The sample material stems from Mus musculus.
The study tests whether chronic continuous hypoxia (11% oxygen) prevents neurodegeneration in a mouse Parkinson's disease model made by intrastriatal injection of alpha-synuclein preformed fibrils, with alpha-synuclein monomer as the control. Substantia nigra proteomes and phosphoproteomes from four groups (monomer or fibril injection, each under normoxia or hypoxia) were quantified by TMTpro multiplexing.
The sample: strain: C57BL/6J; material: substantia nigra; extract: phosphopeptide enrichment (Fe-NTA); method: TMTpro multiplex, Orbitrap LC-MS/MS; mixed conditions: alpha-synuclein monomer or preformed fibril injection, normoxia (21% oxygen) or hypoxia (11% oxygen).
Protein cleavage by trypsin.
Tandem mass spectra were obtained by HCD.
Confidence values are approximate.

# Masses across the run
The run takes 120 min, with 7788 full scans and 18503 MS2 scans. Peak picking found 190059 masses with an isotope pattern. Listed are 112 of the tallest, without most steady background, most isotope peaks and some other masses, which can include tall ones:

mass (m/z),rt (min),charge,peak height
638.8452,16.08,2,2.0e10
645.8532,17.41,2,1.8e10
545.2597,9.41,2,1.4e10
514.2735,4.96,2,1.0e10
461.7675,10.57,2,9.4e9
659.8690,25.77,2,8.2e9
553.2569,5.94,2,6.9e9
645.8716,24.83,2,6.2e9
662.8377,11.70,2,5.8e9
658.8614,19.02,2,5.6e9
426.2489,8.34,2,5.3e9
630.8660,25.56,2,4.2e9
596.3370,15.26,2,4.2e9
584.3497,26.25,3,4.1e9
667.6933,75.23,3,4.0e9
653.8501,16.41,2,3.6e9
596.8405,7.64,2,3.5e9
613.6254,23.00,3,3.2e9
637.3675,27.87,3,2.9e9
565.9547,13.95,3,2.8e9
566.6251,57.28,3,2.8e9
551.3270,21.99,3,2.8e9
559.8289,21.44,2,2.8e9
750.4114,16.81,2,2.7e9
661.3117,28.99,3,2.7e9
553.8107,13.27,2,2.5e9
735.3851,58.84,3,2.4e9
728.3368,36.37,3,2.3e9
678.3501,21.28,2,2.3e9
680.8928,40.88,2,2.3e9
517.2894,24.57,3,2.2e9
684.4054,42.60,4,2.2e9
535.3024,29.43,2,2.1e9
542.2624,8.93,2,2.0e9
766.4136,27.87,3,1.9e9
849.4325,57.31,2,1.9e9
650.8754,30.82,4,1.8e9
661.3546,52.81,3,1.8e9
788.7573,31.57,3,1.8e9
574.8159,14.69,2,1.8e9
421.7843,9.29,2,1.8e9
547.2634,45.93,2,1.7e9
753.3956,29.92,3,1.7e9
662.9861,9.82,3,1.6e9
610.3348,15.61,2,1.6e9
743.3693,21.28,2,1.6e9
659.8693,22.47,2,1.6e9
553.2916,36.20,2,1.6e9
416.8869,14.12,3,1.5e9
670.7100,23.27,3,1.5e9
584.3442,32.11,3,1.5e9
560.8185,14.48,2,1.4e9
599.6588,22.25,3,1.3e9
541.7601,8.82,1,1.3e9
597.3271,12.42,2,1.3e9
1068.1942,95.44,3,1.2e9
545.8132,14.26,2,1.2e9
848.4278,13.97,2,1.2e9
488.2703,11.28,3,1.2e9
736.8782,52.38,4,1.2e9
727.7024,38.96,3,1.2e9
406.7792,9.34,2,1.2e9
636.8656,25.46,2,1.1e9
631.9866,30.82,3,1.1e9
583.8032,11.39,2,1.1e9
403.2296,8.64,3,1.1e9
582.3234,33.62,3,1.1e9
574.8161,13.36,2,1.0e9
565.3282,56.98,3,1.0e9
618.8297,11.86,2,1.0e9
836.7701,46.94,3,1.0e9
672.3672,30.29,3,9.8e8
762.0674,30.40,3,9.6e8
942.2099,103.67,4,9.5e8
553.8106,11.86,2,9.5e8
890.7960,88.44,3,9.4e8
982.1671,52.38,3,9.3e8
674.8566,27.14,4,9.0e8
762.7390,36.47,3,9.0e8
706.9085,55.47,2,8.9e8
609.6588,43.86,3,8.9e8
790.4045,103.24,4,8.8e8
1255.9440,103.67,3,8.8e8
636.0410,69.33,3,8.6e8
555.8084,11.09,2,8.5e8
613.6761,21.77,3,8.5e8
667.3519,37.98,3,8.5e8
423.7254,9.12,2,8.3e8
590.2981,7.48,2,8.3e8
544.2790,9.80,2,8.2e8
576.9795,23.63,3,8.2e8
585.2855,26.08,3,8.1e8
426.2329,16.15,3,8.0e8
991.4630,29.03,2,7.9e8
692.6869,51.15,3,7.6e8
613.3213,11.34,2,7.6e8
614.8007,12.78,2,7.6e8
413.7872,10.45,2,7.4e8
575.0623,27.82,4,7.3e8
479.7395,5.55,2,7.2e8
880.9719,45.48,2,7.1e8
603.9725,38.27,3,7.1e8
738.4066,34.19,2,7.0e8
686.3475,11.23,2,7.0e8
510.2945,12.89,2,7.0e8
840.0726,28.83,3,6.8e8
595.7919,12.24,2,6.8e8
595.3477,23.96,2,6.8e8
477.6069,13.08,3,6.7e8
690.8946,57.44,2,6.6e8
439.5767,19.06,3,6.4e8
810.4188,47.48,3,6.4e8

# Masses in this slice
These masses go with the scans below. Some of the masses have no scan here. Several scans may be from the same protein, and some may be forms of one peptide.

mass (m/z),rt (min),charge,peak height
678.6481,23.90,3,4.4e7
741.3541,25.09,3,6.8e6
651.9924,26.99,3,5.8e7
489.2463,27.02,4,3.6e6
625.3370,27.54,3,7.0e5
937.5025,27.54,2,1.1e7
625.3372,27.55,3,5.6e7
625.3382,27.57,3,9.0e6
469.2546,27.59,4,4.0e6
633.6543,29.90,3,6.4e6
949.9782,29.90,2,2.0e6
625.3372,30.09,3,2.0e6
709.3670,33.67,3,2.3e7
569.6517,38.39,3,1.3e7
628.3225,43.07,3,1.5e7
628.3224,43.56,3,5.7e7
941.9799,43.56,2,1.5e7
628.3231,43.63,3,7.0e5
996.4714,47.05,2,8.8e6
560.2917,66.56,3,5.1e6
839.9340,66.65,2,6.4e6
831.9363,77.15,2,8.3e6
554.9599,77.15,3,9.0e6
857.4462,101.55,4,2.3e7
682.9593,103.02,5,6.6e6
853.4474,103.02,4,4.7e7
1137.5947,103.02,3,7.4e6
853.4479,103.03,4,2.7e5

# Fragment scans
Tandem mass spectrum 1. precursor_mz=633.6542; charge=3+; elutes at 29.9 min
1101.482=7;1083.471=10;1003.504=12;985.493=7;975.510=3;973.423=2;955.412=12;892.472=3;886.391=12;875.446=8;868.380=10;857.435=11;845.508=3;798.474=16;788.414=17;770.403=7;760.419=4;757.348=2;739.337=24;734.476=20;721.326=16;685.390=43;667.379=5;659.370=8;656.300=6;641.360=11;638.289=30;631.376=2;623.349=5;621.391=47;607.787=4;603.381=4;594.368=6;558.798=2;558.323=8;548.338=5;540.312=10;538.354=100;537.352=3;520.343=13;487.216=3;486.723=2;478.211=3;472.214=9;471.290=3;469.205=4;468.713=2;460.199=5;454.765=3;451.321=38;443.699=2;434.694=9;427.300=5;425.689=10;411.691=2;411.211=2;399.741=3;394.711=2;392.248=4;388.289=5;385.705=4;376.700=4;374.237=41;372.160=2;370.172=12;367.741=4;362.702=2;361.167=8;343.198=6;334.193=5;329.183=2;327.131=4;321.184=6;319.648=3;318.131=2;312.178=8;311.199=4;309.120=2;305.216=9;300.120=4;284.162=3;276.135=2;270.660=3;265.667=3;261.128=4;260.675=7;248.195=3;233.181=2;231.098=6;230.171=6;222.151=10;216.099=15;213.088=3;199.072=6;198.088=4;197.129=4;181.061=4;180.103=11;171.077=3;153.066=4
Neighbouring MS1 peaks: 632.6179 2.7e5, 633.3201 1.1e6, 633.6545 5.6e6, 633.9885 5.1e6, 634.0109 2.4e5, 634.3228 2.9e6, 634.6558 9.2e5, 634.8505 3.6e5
Suggested sequence: [TMTpro]-S[Phospho]PSTESQLM[Oxidation]SK[TMTpro]
Conf.: firm
Assigned peaks: 451.321 [y1]; 538.354 [y2]; 685.390 [y3]; 343.198 [y3^2]; 798.474 [y4]; 399.741 [y4^2]; 472.214 [b1]; 656.300 [b3]; 757.348 [b4]; 886.391 [b5]; 973.423 [b6]; 1101.482 [b7]; 520.343 [y2-H2O]; 260.675 [y2-H2O^2]; 621.391 [y3-CH4SO]; 667.379 [y3-H2O]; 311.199 [y3-CH4SO^2]; 334.193 [y3-H2O^2]; 734.476 [y4-CH4SO]; 367.741 [y4-CH4SO^2]; 454.765 [y5-H2O^2]; 471.290 [b2-H3PO4]; 558.323 [b3-H3PO4]; 638.289 [b3-H2O]; 659.370 [b4-H3PO4]; 739.337 [b4-H2O]; 788.414 [b5-H3PO4]; 868.380 [b5-H2O]; 875.446 [b6-H3PO4]; 955.412 [b6-H2O]; 1003.504 [b7-H3PO4]; 1083.471 [b7-H2O]; 198.088 [internal SQ-H2O]; 213.088 [internal TE-H2O]; 216.099 [internal SQ]; 231.098 [internal TE]; 261.128 [internal LM[Oxidation]]; 300.120 [internal STE-H2O]; 318.131 [internal STE]; 329.183 [internal SQL]; 305.216 [tag ion]

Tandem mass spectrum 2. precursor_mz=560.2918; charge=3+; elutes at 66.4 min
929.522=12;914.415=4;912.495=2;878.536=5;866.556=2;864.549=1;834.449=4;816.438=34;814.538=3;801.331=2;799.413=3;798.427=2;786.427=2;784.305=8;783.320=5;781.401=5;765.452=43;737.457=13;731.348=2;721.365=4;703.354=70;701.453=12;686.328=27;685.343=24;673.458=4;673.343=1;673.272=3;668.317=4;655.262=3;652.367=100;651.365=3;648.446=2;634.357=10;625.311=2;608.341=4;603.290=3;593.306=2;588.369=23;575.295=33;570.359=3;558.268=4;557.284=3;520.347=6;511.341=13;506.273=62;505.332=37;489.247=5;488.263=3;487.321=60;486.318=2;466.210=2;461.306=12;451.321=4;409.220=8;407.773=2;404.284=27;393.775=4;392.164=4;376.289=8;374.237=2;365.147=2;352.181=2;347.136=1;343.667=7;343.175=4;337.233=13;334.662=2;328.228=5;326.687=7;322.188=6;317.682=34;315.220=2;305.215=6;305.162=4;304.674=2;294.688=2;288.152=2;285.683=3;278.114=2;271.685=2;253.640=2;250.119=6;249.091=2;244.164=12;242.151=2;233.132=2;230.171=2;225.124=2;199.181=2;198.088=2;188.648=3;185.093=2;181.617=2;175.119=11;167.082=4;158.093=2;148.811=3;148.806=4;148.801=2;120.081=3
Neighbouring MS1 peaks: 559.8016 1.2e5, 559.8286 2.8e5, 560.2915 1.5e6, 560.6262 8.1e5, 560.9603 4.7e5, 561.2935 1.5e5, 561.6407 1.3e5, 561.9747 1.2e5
Suggested sequence: [TMTpro]-VTM[Oxidation]ILQS[Phospho]PSFR
Conf.: firm
Assigned peaks: 175.119 [y1]; 322.188 [y2]; 409.220 [y3]; 506.273 [y4]; 253.640 [y4^2]; 673.272 [y5]; 801.331 [y6]; 914.415 [y7]; 404.284 [b1]; 505.332 [b2]; 652.367 [b3]; 765.452 [b4]; 878.536 [b5]; 158.093 [y1-NH3]; 305.162 [y2-NH3]; 488.263 [y4-H2O]; 489.247 [y4-NH3]; 575.295 [y5-H3PO4]; 655.262 [y5-H2O]; 288.152 [y5-H3PO4^2]; 703.354 [y6-H3PO4]; 783.320 [y6-H2O]; 784.305 [y6-NH3]; 352.181 [y6-H3PO4^2]; 392.164 [y6-H2O^2]; 816.438 [y7-H3PO4]; 929.522 [y8-H3PO4]; 487.321 [b2-H2O]; 588.369 [b3-CH4SO]; 634.357 [b3-H2O]; 701.453 [b4-CH4SO]; 814.538 [b5-CH4SO]; 376.289 [a1]; 737.457 [a4]; 167.082 [internal PS-H2O]; 185.093 [internal PS]; 242.151 [internal LQ]; 249.091 [internal TM[Oxidation]]; 120.081 [F immonium]; 305.215 [tag ion]

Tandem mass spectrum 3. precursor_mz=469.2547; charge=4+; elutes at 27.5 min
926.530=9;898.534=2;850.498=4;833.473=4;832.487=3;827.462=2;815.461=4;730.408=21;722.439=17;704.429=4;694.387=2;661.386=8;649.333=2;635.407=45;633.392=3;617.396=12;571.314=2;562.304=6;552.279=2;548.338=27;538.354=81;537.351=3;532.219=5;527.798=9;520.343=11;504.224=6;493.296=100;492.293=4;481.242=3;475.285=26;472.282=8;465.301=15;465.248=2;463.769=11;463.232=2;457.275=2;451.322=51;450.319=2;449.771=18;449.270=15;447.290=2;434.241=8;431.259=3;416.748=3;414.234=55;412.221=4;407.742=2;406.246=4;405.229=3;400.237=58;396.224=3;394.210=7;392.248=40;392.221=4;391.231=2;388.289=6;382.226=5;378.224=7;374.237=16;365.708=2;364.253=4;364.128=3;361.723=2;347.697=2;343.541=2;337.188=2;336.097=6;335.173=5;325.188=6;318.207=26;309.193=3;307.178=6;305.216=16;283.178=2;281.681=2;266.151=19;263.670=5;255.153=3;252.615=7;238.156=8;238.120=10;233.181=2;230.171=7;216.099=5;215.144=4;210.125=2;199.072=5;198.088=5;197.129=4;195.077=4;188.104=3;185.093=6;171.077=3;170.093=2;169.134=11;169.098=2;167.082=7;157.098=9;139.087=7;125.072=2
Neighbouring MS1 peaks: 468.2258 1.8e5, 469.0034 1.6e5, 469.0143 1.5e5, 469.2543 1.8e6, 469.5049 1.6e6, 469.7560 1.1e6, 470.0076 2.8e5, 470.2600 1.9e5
Suggested sequence: [TMTpro]-STPAS[Phospho]PVQSPSK[TMTpro]
Conf.: firm
Assigned peaks: 451.322 [y1]; 538.354 [y2]; 635.407 [y3]; 318.207 [y3^2]; 722.439 [y4]; 361.723 [y4^2]; 850.498 [y5]; 475.285 [y6^2]; 392.248 [b1]; 493.296 [b2]; 661.386 [b4]; 520.343 [y2-H2O]; 617.396 [y3-H2O]; 704.429 [y4-H2O]; 832.487 [y5-H2O]; 833.473 [y5-NH3]; 416.748 [y5-H2O^2]; 730.408 [b5-H3PO4]; 827.462 [b6-H3PO4]; 926.530 [b7-H3PO4]; 364.253 [a1]; 465.301 [a2]; 633.392 [a4]; 157.098 [internal SP-CO]; 167.082 [internal SP-H2O]; 169.098 [internal PA]; 169.134 [internal PV-CO]; 185.093 [internal SP]; 188.104 [internal QS-CO]; 197.129 [internal PV]; 198.088 [internal QS-H2O]; 216.099 [internal QS]; 325.188 [internal PVQ]; 336.097 [internal PAS[Phospho]]; 364.128 [internal S[Phospho]PV]; 412.221 [internal PVQS]; 532.219 [internal PAS[Phospho]PV]; 305.216 [tag ion]

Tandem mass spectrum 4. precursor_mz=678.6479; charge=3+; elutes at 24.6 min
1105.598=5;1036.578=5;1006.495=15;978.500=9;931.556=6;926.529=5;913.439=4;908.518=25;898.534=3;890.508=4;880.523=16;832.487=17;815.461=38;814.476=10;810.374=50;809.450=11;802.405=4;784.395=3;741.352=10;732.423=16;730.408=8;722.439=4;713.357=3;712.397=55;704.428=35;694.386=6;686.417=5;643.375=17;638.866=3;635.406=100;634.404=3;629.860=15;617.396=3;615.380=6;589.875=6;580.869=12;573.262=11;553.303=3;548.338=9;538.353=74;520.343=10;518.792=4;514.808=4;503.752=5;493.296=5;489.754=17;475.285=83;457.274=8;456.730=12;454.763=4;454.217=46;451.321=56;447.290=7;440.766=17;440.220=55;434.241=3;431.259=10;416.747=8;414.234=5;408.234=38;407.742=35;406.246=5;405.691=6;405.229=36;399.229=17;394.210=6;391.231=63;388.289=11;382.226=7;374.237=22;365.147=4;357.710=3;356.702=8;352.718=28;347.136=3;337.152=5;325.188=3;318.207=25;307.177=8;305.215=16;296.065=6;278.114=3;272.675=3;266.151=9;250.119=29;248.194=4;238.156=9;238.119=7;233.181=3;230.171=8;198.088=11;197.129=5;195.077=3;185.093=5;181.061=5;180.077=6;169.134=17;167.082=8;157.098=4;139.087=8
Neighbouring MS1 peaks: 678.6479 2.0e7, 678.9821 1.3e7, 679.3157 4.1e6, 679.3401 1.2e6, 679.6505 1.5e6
Against scan 3, this peptide measures about 159.93 Da heavier. The peaks in common include that scan's y1, y2, y3 and y3^2.
Suggested sequence: [TMTpro]-S[Phospho]TPAS[Phospho]PVQS[Phospho]PSK[TMTpro]
Conf.: fair
Not ruled out: [TMTpro]-ST[Phospho]PAS[Phospho]PVQS[Phospho]PSK[TMTpro] [speculative]
Too few site-determining ions to place the modification firmly.
Assigned peaks (first sequence): 451.321 [y1]; 538.353 [y2]; 635.406 [y3]; 318.207 [y3^2]; 802.405 [y4]; 573.262 [b2]; 741.352 [b4]; 520.343 [y2-H2O]; 617.396 [y3-H2O]; 704.428 [y4-H3PO4]; 784.395 [y4-H2O]; 352.718 [y4-H3PO4^2]; 832.487 [y5-H3PO4]; 913.439 [y5-NH3]; 416.747 [y5-H3PO4^2]; 456.730 [y5-H2O^2]; 931.556 [y6-H3PO4]; 514.808 [y7-H3PO4^2]; 475.285 [b2-H3PO4]; 643.375 [b4-H3PO4]; 810.374 [b5-H3PO4]; 1006.495 [b7-H3PO4]; 713.357 [a4]; 325.188 [internal PVQ]; 305.215 [tag ion]

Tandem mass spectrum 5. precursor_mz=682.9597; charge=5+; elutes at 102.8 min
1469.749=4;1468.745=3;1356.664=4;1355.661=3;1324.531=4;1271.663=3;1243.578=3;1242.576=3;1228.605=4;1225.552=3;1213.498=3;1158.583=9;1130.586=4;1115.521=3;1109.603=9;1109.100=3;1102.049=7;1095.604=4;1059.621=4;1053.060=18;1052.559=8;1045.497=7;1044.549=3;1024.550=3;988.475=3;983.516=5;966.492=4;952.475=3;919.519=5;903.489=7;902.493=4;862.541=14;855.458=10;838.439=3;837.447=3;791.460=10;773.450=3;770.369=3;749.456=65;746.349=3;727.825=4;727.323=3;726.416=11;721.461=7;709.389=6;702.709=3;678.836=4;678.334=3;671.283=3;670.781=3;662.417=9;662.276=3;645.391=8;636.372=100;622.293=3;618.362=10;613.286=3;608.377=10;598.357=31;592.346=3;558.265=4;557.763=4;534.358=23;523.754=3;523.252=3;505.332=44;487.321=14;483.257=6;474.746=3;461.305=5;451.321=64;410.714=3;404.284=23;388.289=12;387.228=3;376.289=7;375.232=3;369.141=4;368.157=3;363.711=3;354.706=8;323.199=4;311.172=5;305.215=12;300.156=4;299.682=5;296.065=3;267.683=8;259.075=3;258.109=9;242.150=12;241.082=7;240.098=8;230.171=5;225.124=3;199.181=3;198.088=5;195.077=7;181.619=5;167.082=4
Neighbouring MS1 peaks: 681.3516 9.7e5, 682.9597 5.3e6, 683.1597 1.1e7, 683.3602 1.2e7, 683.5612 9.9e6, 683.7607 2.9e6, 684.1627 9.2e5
Suggested sequence: [TMTpro]-VTMILQS[Phospho]PSFREELEGLIQEQM[Oxidation]K[TMTpro]
Conf.: good
Not ruled out: [TMTpro]-VTMILQSPS[Phospho]FREELEGLIQEQM[Oxidation]K[TMTpro] [speculative]
Too few site-determining ions to place the modification firmly.
Assigned peaks (first sequence): 451.321 [y1]; 598.357 [y2]; 299.682 [y2^2]; 726.416 [y3]; 363.711 [y3^2]; 855.458 [y4]; 983.516 [y5]; 404.284 [b1]; 505.332 [b2]; 636.372 [b3]; 749.456 [b4]; 862.541 [b5]; 534.358 [y2-CH4SO]; 267.683 [y2-CH4SO^2]; 662.417 [y3-CH4SO]; 709.389 [y3-NH3]; 791.460 [y4-CH4SO]; 837.447 [y4-H2O]; 838.439 [y4-NH3]; 919.519 [y5-CH4SO]; 966.492 [y5-NH3]; 483.257 [y5-H2O^2]; 487.321 [b2-H2O]; 618.362 [b3-H2O]; 1059.621 [b7-H3PO4]; 1052.559 [b16-H3PO4^2]; 1109.100 [b17-H3PO4^2]; 376.289 [a1]; 608.377 [a3]; 721.461 [a4]; 240.098 [internal QE-H2O]; 242.150 [internal LQ]; 258.109 [internal QE]; 296.065 [internal QS[Phospho]]; 300.156 [internal LEG]; 746.349 [internal PSFREE]; 305.215 [tag ion]; 1053.060 [b16-H3PO4^2+i]

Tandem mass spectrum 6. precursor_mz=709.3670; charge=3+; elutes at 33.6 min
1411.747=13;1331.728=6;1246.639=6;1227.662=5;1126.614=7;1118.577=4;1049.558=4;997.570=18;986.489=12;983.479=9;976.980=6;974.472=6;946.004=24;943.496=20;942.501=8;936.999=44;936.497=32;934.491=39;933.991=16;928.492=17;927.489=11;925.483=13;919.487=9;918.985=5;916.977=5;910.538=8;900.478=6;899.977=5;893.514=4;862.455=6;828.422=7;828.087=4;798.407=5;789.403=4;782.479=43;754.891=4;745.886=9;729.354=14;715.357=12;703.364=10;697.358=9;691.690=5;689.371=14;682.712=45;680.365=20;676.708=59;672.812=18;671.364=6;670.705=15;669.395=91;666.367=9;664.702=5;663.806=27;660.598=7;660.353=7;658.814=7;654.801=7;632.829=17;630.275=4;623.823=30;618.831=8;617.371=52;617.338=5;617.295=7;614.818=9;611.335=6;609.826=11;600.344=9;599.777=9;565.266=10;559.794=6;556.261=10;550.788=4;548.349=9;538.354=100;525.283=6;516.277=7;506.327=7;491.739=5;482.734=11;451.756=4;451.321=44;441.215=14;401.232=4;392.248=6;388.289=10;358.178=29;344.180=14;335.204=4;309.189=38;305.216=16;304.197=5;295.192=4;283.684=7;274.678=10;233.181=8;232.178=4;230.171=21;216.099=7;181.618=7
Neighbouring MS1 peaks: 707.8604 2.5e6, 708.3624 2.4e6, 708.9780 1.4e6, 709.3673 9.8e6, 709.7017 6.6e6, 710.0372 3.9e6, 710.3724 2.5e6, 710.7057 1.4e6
Suggested sequence: [TMTpro]-SRS[Phospho]PSTESQLMSK[TMTpro]
Conf.: firm
Assigned peaks: 451.321 [y1]; 538.354 [y2]; 669.395 [y3]; 335.204 [y3^2]; 782.479 [y4]; 910.538 [y5]; 997.570 [y6]; 1126.614 [y7]; 1227.662 [y8]; 1411.747 [y10]; 392.248 [b1]; 548.349 [b2]; 274.678 [b2^2]; 358.178 [b3^2]; 565.266 [b7^2]; 672.812 [b9^2]; 729.354 [b10^2]; 893.514 [y5-NH3]; 617.371 [b3-H3PO4]; 309.189 [b3-H3PO4^2]; 401.232 [b5-H3PO4^2]; 441.215 [b5-H2O^2]; 451.756 [b6-H3PO4^2]; 491.739 [b6-H2O^2]; 516.277 [b7-H3PO4^2]; 556.261 [b7-H2O^2]; 1118.577 [b8-H3PO4]; 559.794 [b8-H3PO4^2]; 599.777 [b8-H2O^2]; 1246.639 [b9-H3PO4]; 623.823 [b9-H3PO4^2]; 663.806 [b9-H2O^2]; 680.365 [b10-H3PO4^2]; 745.886 [b11-H3PO4^2]; 789.403 [b12-H3PO4^2]; 676.708 [precursor-H3PO4^3]; 703.364 [precursor-H2O^3]; 216.099 [internal SQ]; 630.275 [internal PSTESQ]; 305.216 [tag ion]

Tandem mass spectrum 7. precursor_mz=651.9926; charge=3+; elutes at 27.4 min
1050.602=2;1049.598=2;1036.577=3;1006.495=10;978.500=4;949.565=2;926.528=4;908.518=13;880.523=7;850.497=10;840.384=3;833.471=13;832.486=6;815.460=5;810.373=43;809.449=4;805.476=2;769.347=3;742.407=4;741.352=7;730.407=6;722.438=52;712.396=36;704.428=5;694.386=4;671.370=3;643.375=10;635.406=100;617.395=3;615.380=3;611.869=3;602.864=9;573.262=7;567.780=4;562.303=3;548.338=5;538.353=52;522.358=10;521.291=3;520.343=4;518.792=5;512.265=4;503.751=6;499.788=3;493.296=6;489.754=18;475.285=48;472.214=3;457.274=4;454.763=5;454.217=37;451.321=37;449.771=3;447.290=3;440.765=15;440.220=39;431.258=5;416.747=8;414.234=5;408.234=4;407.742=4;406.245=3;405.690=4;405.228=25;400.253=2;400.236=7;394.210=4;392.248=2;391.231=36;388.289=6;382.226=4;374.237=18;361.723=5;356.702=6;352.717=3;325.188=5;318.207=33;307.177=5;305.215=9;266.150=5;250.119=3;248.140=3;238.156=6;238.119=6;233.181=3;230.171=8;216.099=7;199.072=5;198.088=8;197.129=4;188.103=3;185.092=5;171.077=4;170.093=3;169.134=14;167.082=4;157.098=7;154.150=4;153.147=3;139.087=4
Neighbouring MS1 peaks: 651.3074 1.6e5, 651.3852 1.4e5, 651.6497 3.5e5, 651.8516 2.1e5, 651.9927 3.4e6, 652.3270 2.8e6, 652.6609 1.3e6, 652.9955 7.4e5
Relative to scan 3, this peptide measures about 79.97 Da heavier. Recurring here: scan 3's y1, y2, y3, y3^2, y4, y4^2, y5 and y6^2. Moved by the same mass: that scan's b2 to 573.262, b4 to 741.352.
Suggested sequence: [TMTpro]-ST[Phospho]PAS[Phospho]PVQSPSK[TMTpro]
Conf.: fair
Not ruled out: [TMTpro]-S[Phospho]TPAS[Phospho]PVQSPSK[TMTpro] [speculative]
Too few site-determining ions to place the modification firmly.
Assigned peaks (first sequence): 451.321 [y1]; 538.353 [y2]; 635.406 [y3]; 318.207 [y3^2]; 722.438 [y4]; 361.723 [y4^2]; 850.497 [y5]; 949.565 [y6]; 475.285 [y6^2]; 392.248 [b1]; 573.262 [b2]; 741.352 [b4]; 520.343 [y2-H2O]; 617.395 [y3-H2O]; 704.428 [y4-H2O]; 352.717 [y4-H2O^2]; 832.486 [y5-H2O]; 833.471 [y5-NH3]; 416.747 [y5-H2O^2]; 643.375 [b4-H3PO4]; 810.373 [b5-H3PO4]; 1006.495 [b7-H3PO4]; 157.098 [internal SP-CO]; 167.082 [internal SP-H2O]; 169.134 [internal PV-CO]; 185.092 [internal SP]; 188.103 [internal QS-CO]; 197.129 [internal PV]; 198.088 [internal QS-H2O]; 216.099 [internal QS]; 325.188 [internal PVQ]; 305.215 [tag ion]

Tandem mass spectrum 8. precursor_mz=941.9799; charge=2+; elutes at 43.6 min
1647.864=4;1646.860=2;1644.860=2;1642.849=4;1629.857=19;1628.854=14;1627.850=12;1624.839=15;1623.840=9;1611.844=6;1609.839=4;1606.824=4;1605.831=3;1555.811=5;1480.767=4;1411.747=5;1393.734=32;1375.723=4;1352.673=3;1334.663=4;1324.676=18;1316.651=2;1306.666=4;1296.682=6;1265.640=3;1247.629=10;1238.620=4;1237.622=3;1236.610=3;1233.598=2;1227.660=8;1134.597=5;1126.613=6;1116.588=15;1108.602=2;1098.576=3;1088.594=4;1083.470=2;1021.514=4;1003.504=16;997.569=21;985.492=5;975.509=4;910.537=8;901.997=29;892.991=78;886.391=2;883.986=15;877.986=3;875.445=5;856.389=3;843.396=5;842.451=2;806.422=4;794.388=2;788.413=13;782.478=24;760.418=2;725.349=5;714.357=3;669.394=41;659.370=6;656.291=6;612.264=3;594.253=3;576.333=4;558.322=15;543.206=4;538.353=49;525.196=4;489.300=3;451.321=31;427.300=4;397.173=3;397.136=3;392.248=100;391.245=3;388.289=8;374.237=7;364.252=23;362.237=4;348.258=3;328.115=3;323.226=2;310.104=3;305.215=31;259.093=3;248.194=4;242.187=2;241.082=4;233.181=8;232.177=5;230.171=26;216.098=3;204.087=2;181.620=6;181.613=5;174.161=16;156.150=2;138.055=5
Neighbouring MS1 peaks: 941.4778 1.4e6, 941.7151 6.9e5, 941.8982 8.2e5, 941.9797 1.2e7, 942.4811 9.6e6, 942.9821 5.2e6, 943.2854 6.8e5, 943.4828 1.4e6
Compared with scan 1, this peptide measures about 16.00 Da lighter. Recurring here: scan 1's b5, y1 and y2. Shifted by that mass: scan 1's y3 to 669.394, y4 to 782.478.
Suggested sequence: [TMTpro]-SPS[Phospho]TESQLMSK[TMTpro]
Conf.: good
Assigned peaks: 451.321 [y1]; 538.353 [y2]; 669.394 [y3]; 782.478 [y4]; 910.537 [y5]; 997.569 [y6]; 1126.613 [y7]; 1227.660 [y8]; 392.248 [b1]; 489.300 [b2]; 886.391 [b5]; 1108.602 [y7-H2O]; 1296.682 [y9-H3PO4]; 1393.734 [y10-H3PO4]; 558.322 [b3-H3PO4]; 659.370 [b4-H3PO4]; 788.413 [b5-H3PO4]; 875.445 [b6-H3PO4]; 1003.504 [b7-H3PO4]; 1083.470 [b7-H2O]; 1116.588 [b8-H3PO4]; 1247.629 [b9-H3PO4]; 1334.663 [b10-H3PO4]; 364.252 [a1]; 892.991 [precursor-H3PO4^2]; 216.098 [internal SQ]; 305.215 [tag ion]

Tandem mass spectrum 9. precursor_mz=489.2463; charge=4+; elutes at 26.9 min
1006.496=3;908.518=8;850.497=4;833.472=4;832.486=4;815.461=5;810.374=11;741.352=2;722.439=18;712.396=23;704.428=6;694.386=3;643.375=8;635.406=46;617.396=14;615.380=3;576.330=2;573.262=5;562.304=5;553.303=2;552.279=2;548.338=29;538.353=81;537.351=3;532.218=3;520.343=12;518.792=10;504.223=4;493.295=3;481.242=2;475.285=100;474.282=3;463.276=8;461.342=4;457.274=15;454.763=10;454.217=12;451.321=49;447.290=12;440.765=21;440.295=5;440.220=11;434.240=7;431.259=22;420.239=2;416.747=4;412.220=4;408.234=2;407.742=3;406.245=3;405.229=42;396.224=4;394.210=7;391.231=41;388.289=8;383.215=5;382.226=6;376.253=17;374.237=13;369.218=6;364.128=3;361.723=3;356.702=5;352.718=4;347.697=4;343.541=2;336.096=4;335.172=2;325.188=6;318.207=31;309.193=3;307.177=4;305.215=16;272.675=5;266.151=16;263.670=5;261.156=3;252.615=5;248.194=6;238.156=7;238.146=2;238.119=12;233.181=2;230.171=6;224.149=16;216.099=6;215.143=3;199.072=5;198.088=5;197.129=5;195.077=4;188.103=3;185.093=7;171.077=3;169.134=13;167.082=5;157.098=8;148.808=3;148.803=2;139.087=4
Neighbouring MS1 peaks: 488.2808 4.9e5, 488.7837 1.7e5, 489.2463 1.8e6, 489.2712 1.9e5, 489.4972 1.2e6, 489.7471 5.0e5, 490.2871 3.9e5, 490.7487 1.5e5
Relative to scan 3, this peptide measures about 79.97 Da heavier. Shared peaks include that scan's y1, y2, y3, y3^2, y4, y4^2, y5 and y6^2. Moved by the same mass: scan 3's b2 to 573.262, b4 to 741.352.
Suggested sequence: [TMTpro]-S[Phospho]TPAS[Phospho]PVQSPSK[TMTpro]
Conf.: fair
Not ruled out: [TMTpro]-ST[Phospho]PAS[Phospho]PVQSPSK[TMTpro] [speculative]
Too few site-determining ions to place the modification firmly.
Assigned peaks (first sequence): 451.321 [y1]; 538.353 [y2]; 635.406 [y3]; 318.207 [y3^2]; 722.439 [y4]; 361.723 [y4^2]; 850.497 [y5]; 475.285 [y6^2]; 573.262 [b2]; 741.352 [b4]; 520.343 [y2-H2O]; 617.396 [y3-H2O]; 704.428 [y4-H2O]; 352.718 [y4-H2O^2]; 832.486 [y5-H2O]; 833.472 [y5-NH3]; 416.747 [y5-H2O^2]; 643.375 [b4-H3PO4]; 810.374 [b5-H3PO4]; 1006.496 [b7-H3PO4]; 325.188 [internal PVQ]; 336.096 [internal PAS[Phospho]]; 364.128 [internal S[Phospho]PV]; 412.220 [internal PVQS]; 532.218 [internal PAS[Phospho]PV]; 305.215 [tag ion]

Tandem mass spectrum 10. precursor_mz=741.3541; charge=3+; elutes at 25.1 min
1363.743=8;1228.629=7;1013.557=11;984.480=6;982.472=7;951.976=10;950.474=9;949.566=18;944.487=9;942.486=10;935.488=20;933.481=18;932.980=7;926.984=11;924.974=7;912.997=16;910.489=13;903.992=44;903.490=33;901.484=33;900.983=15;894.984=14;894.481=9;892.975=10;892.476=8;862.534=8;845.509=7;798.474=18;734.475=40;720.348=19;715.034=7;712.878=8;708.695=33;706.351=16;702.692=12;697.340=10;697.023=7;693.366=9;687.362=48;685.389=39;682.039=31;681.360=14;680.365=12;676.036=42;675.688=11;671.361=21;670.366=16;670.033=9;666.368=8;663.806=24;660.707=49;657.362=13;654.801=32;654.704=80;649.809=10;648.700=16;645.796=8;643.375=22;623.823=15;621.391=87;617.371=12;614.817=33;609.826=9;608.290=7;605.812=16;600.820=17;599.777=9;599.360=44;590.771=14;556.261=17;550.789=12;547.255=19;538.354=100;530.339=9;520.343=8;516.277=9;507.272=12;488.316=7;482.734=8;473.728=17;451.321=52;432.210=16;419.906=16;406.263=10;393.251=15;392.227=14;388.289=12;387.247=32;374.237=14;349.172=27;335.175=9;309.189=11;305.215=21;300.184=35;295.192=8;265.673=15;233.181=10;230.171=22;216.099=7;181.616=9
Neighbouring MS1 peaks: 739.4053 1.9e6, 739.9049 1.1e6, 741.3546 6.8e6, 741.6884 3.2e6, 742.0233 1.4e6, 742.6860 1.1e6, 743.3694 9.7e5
Suggested sequence: [TMTpro]-S[Phospho]RS[Phospho]PSTESQLM[Oxidation]SK[TMTpro]
Conf.: tentative
Not ruled out: [TMTpro]-S[Phospho]RSPS[Phospho]TESQLM[Oxidation]SK[TMTpro] [speculative]; [TMTpro]-S[Phospho]RSPST[Phospho]ESQLM[Oxidation]SK[TMTpro] [speculative]
Too few site-determining ions to place the modification firmly.
Assigned peaks (first sequence): 451.321 [y1]; 538.354 [y2]; 685.389 [y3]; 798.474 [y4]; 1013.557 [y6]; 520.343 [y2-H2O]; 621.391 [y3-CH4SO]; 734.475 [y4-CH4SO]; 862.534 [y5-CH4SO]; 949.566 [y6-CH4SO]; 1363.743 [y10-CH4SO]; 530.339 [b2-H3PO4]; 265.673 [b2-H3PO4^2]; 697.340 [b3-H3PO4]; 349.172 [b3-H3PO4^2]; 982.472 [b6-H3PO4]; 556.261 [b7-H3PO4^2]; 599.777 [b8-H3PO4^2]; 663.806 [b9-H3PO4^2]; 720.348 [b10-H3PO4^2]; 708.695 [precursor-H3PO4^3]; 305.215 [tag ion]

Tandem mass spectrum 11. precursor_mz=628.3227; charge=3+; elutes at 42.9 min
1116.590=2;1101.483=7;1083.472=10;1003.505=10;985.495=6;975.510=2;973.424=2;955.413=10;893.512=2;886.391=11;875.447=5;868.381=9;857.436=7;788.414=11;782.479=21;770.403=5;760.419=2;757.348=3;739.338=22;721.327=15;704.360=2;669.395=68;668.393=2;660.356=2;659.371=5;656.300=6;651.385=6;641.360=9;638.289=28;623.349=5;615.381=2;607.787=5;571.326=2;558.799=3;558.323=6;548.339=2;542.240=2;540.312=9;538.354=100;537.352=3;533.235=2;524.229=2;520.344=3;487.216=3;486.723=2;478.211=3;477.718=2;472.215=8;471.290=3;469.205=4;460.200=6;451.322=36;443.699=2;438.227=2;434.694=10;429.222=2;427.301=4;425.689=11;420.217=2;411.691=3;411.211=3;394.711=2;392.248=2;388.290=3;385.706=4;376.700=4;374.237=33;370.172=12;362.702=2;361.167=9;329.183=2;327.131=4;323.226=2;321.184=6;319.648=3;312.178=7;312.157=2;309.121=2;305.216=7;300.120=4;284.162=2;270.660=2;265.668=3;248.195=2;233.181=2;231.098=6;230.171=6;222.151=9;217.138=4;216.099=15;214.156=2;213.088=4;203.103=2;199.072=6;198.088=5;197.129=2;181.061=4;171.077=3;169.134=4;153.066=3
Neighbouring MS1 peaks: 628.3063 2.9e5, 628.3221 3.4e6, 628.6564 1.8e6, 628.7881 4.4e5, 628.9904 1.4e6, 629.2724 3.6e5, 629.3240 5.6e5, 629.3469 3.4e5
Same neutral mass as scan 8, at another charge. A modification may sit on another residue here, which would move the fragments between the two sites. Recurring here: scan 8's b5, y1, y2, y3 and y4.
Suggested sequence: [TMTpro]-S[Phospho]PSTESQLMSK[TMTpro]
Conf.: firm
Assigned peaks: 451.322 [y1]; 538.354 [y2]; 669.395 [y3]; 782.479 [y4]; 472.215 [b1]; 656.300 [b3]; 757.348 [b4]; 886.391 [b5]; 973.424 [b6]; 1101.483 [b7]; 520.344 [y2-H2O]; 651.385 [y3-H2O]; 893.512 [y5-NH3]; 471.290 [b2-H3PO4]; 558.323 [b3-H3PO4]; 638.289 [b3-H2O]; 659.371 [b4-H3PO4]; 739.338 [b4-H2O]; 788.414 [b5-H3PO4]; 868.381 [b5-H2O]; 875.447 [b6-H3PO4]; 955.413 [b6-H2O]; 1003.505 [b7-H3PO4]; 1083.472 [b7-H2O]; 1116.590 [b8-H3PO4]; 198.088 [internal SQ-H2O]; 203.103 [internal TE-CO]; 213.088 [internal TE-H2O]; 216.099 [internal SQ]; 231.098 [internal TE]; 329.183 [internal SQL]; 305.216 [tag ion]

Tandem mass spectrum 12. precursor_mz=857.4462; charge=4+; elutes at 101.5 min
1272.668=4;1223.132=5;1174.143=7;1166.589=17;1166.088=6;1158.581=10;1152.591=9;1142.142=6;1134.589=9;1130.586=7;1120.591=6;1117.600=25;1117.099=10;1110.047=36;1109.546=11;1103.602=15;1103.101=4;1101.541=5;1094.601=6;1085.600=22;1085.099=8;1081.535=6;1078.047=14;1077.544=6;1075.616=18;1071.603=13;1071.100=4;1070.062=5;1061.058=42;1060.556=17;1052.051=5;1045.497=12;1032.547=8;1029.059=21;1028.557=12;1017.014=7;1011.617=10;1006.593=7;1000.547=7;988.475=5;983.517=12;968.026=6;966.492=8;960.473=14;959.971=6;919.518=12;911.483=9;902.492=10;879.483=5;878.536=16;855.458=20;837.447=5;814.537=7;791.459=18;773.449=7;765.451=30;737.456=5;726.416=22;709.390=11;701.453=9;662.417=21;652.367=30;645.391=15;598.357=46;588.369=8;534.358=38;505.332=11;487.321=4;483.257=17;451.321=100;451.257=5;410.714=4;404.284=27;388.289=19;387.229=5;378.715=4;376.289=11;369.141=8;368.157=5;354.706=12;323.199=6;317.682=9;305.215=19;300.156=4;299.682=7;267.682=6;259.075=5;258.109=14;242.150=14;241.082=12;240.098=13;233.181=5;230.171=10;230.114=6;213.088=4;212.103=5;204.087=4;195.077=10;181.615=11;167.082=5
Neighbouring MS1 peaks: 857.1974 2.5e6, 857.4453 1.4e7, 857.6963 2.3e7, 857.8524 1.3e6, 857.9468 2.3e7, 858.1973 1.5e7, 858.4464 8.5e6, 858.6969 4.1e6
Relative to scan 5, the neutral mass is about 15.99 Da heavier. The peaks in common include that scan's b1, b2, y1, y2, y2^2, y3, y4 and y5. Shifted by that mass: that scan's b3 to 652.367, b4 to 765.451, b5 to 878.536.
Suggested sequence: [TMTpro]-VTM[Oxidation]ILQS[Phospho]PSFREELEGLIQEQM[Oxidation]K[TMTpro]
Conf.: fair
Not ruled out: [TMTpro]-VTM[Oxidation]ILQSPS[Phospho]FREELEGLIQEQM[Oxidation]K[TMTpro] [speculative]
Too few site-determining ions to place the modification firmly.
Assigned peaks (first sequence): 451.321 [y1]; 598.357 [y2]; 299.682 [y2^2]; 726.416 [y3]; 855.458 [y4]; 983.517 [y5]; 404.284 [b1]; 505.332 [b2]; 652.367 [b3]; 765.451 [b4]; 878.536 [b5]; 1006.593 [b6]; 959.971 [b13^2]; 1109.546 [b16^2]; 1166.088 [b17^2]; 534.358 [y2-CH4SO]; 267.682 [y2-CH4SO^2]; 662.417 [y3-CH4SO]; 709.390 [y3-NH3]; 791.459 [y4-CH4SO]; 837.447 [y4-H2O]; 919.518 [y5-CH4SO]; 966.492 [y5-NH3]; 483.257 [y5-H2O^2]; 1070.062 [y15-H2O^2]; 487.321 [b2-H2O]; 588.369 [b3-CH4SO]; 701.453 [b4-CH4SO]; 814.537 [b5-CH4SO]; 1075.616 [b7-H3PO4]; 1060.556 [b16-H3PO4^2]; 1117.099 [b17-H3PO4^2]; 376.289 [a1]; 737.456 [a4]; 300.156 [internal LEG]; 305.215 [tag ion]; 1061.058 [b16-H3PO4^2+i]; 1117.600 [b17-H3PO4^2+i]

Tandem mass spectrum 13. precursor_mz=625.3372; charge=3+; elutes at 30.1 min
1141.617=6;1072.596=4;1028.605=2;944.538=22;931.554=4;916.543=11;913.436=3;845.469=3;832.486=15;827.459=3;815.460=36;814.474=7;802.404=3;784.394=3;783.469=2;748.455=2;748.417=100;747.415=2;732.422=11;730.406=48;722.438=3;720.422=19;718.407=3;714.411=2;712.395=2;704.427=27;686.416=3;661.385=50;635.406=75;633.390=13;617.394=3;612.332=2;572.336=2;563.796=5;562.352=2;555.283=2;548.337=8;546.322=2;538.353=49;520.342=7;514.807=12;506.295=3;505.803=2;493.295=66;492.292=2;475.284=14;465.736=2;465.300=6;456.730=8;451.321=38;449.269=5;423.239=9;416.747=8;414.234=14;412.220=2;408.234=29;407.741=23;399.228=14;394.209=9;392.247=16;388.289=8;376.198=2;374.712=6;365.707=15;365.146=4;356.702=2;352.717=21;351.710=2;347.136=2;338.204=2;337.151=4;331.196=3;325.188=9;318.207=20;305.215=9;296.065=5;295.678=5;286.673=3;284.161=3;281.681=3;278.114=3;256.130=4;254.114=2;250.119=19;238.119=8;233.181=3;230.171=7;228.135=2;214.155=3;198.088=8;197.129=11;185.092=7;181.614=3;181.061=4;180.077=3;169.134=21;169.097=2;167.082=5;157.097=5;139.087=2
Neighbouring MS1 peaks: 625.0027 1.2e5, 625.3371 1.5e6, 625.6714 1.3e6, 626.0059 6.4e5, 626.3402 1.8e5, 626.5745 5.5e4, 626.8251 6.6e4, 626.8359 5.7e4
The same neutral mass as scan 3, in a different charge state, but 3 min later. A modification may sit on another residue here, which would move the fragments between the two sites. Recurring here: scan 3's b1, b2, b4, y1, y2, y3 and y3^2.
Suggested sequence: [TMTpro]-STPASPVQS[Phospho]PSK[TMTpro]
Conf.: firm
Assigned peaks: 451.321 [y1]; 538.353 [y2]; 635.406 [y3]; 318.207 [y3^2]; 802.404 [y4]; 465.736 [y5^2]; 563.796 [y7^2]; 392.247 [b1]; 493.295 [b2]; 661.385 [b4]; 748.417 [b5]; 845.469 [b6]; 944.538 [b7]; 1072.596 [b8]; 520.342 [y2-H2O]; 617.394 [y3-H2O]; 704.427 [y4-H3PO4]; 784.394 [y4-H2O]; 352.717 [y4-H3PO4^2]; 832.486 [y5-H3PO4]; 913.436 [y5-NH3]; 416.747 [y5-H3PO4^2]; 456.730 [y5-H2O^2]; 931.554 [y6-H3PO4]; 1028.605 [y7-H3PO4]; 514.807 [y7-H3PO4^2]; 555.283 [y7-NH3^2]; 475.284 [b2-H2O]; 572.336 [b3-H2O]; 730.406 [b5-H2O]; 827.459 [b6-H2O]; 1141.617 [b9-H3PO4]; 465.300 [a2]; 562.352 [a3]; 633.390 [a4]; 720.422 [a5]; 916.543 [a7]; 157.097 [internal SP-CO]; 167.082 [internal SP-H2O]; 169.097 [internal PA]; 169.134 [internal PV-CO]; 185.092 [internal SP]; 197.129 [internal PV]; 228.135 [internal VQ]; 238.119 [internal PAS-H2O]; 256.130 [internal PAS]; 284.161 [internal SPV]; 296.065 [internal QS[Phospho]]; 325.188 [internal PVQ]; 412.220 [internal SPVQ]; 305.215 [tag ion]

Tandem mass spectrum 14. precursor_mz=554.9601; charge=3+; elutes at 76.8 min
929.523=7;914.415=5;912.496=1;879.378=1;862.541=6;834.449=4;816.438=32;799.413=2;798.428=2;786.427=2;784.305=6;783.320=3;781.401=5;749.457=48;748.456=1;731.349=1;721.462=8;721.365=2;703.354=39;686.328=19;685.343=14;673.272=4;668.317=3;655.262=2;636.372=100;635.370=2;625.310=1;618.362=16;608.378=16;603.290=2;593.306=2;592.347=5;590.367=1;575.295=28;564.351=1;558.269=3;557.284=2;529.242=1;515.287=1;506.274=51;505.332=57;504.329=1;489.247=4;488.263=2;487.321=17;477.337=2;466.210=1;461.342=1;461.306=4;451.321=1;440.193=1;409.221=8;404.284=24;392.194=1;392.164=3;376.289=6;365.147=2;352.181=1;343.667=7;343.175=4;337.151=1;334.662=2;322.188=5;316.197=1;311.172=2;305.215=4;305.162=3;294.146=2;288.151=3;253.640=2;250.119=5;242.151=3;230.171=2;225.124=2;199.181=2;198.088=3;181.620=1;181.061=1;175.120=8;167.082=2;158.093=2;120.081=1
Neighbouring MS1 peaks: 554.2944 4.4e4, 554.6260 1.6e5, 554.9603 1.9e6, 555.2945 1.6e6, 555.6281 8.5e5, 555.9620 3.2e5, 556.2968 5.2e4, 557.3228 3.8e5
Relative to scan 2, the neutral mass is about 16.00 Da lighter. Recurring here: scan 2's b2, y1, y2, y3, y4, y4^2, y5 and y7. Shifted by that mass: that scan's b3 to 636.372, b4 to 749.457, b5 to 862.541.
Suggested sequence: [TMTpro]-VTMILQS[Phospho]PSFR
Conf.: firm
Assigned peaks: 175.120 [y1]; 322.188 [y2]; 409.221 [y3]; 506.274 [y4]; 253.640 [y4^2]; 673.272 [y5]; 914.415 [y7]; 404.284 [b1]; 505.332 [b2]; 636.372 [b3]; 749.457 [b4]; 862.541 [b5]; 158.093 [y1-NH3]; 305.162 [y2-NH3]; 392.194 [y3-NH3]; 488.263 [y4-H2O]; 489.247 [y4-NH3]; 575.295 [y5-H3PO4]; 655.262 [y5-H2O]; 288.151 [y5-H3PO4^2]; 703.354 [y6-H3PO4]; 783.320 [y6-H2O]; 784.305 [y6-NH3]; 352.181 [y6-H3PO4^2]; 392.164 [y6-H2O^2]; 816.438 [y7-H3PO4]; 929.523 [y8-H3PO4]; 487.321 [b2-H2O]; 618.362 [b3-H2O]; 376.289 [a1]; 477.337 [a2]; 608.378 [a3]; 721.462 [a4]; 242.151 [internal LQ]; 120.081 [F immonium]; 305.215 [tag ion]

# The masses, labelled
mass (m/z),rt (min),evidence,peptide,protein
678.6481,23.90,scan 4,[TMTpro]-S[Phospho]TPAS[Phospho]PVQS[Phospho]PSK[TMTpro] (site uncertain),Add2
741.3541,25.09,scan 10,[TMTpro]-S[Phospho]RS[Phospho]PSTESQLM[Oxidation]SK[TMTpro] (site uncertain),Add2
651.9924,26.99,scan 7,[TMTpro]-ST[Phospho]PAS[Phospho]PVQSPSK[TMTpro] (site uncertain),Add2
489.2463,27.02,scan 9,[TMTpro]-S[Phospho]TPAS[Phospho]PVQSPSK[TMTpro] (site uncertain),Add2
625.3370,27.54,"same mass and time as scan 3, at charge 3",[TMTpro]-STPAS[Phospho]PVQSPSK[TMTpro],Add2
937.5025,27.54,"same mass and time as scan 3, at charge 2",[TMTpro]-STPAS[Phospho]PVQSPSK[TMTpro],Add2
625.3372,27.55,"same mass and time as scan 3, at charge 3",[TMTpro]-STPAS[Phospho]PVQSPSK[TMTpro],Add2
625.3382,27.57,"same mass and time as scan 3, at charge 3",[TMTpro]-STPAS[Phospho]PVQSPSK[TMTpro],Add2
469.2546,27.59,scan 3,[TMTpro]-STPAS[Phospho]PVQSPSK[TMTpro],Add2
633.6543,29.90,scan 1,[TMTpro]-S[Phospho]PSTESQLM[Oxidation]SK[TMTpro],Add2
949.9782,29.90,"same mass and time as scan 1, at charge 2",[TMTpro]-S[Phospho]PSTESQLM[Oxidation]SK[TMTpro],Add2
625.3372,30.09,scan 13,[TMTpro]-STPASPVQS[Phospho]PSK[TMTpro],Add2
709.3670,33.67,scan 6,[TMTpro]-SRS[Phospho]PSTESQLMSK[TMTpro],Add2
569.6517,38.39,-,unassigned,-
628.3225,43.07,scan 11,[TMTpro]-S[Phospho]PSTESQLMSK[TMTpro],Add2
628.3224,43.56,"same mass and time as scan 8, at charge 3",[TMTpro]-SPS[Phospho]TESQLMSK[TMTpro],Add2
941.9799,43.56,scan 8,[TMTpro]-SPS[Phospho]TESQLMSK[TMTpro],Add2
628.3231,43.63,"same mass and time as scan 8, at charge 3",[TMTpro]-SPS[Phospho]TESQLMSK[TMTpro],Add2
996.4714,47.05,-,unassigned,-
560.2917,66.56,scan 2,[TMTpro]-VTM[Oxidation]ILQS[Phospho]PSFR,Add2
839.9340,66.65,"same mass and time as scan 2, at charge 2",[TMTpro]-VTM[Oxidation]ILQS[Phospho]PSFR,Add2
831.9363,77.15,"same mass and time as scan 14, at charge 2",[TMTpro]-VTMILQS[Phospho]PSFR,Add2
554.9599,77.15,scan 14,[TMTpro]-VTMILQS[Phospho]PSFR,Add2
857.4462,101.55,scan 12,[TMTpro]-VTM[Oxidation]ILQS[Phospho]PSFREELEGLIQEQM[Oxidation]K[TMTpro] (site uncertain),Add2
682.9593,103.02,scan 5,[TMTpro]-VTMILQS[Phospho]PSFREELEGLIQEQM[Oxidation]K[TMTpro] (site uncertain),Add2
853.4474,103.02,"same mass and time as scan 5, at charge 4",[TMTpro]-VTMILQS[Phospho]PSFREELEGLIQEQM[Oxidation]K[TMTpro] (site uncertain),Add2
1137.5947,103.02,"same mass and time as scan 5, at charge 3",[TMTpro]-VTMILQS[Phospho]PSFREELEGLIQEQM[Oxidation]K[TMTpro] (site uncertain),Add2
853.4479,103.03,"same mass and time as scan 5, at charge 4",[TMTpro]-VTMILQS[Phospho]PSFREELEGLIQEQM[Oxidation]K[TMTpro] (site uncertain),Add2

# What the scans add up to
- Scans 1, 2, 3, 4, 5, 6, 7, 8, 9, 10, 11, 12, 13 and 14: 5 peptides of Beta-adducin (Add2, Q9QYB8). These scans cover residues 54-76, 528-540 and 598-609 of its 725 residues.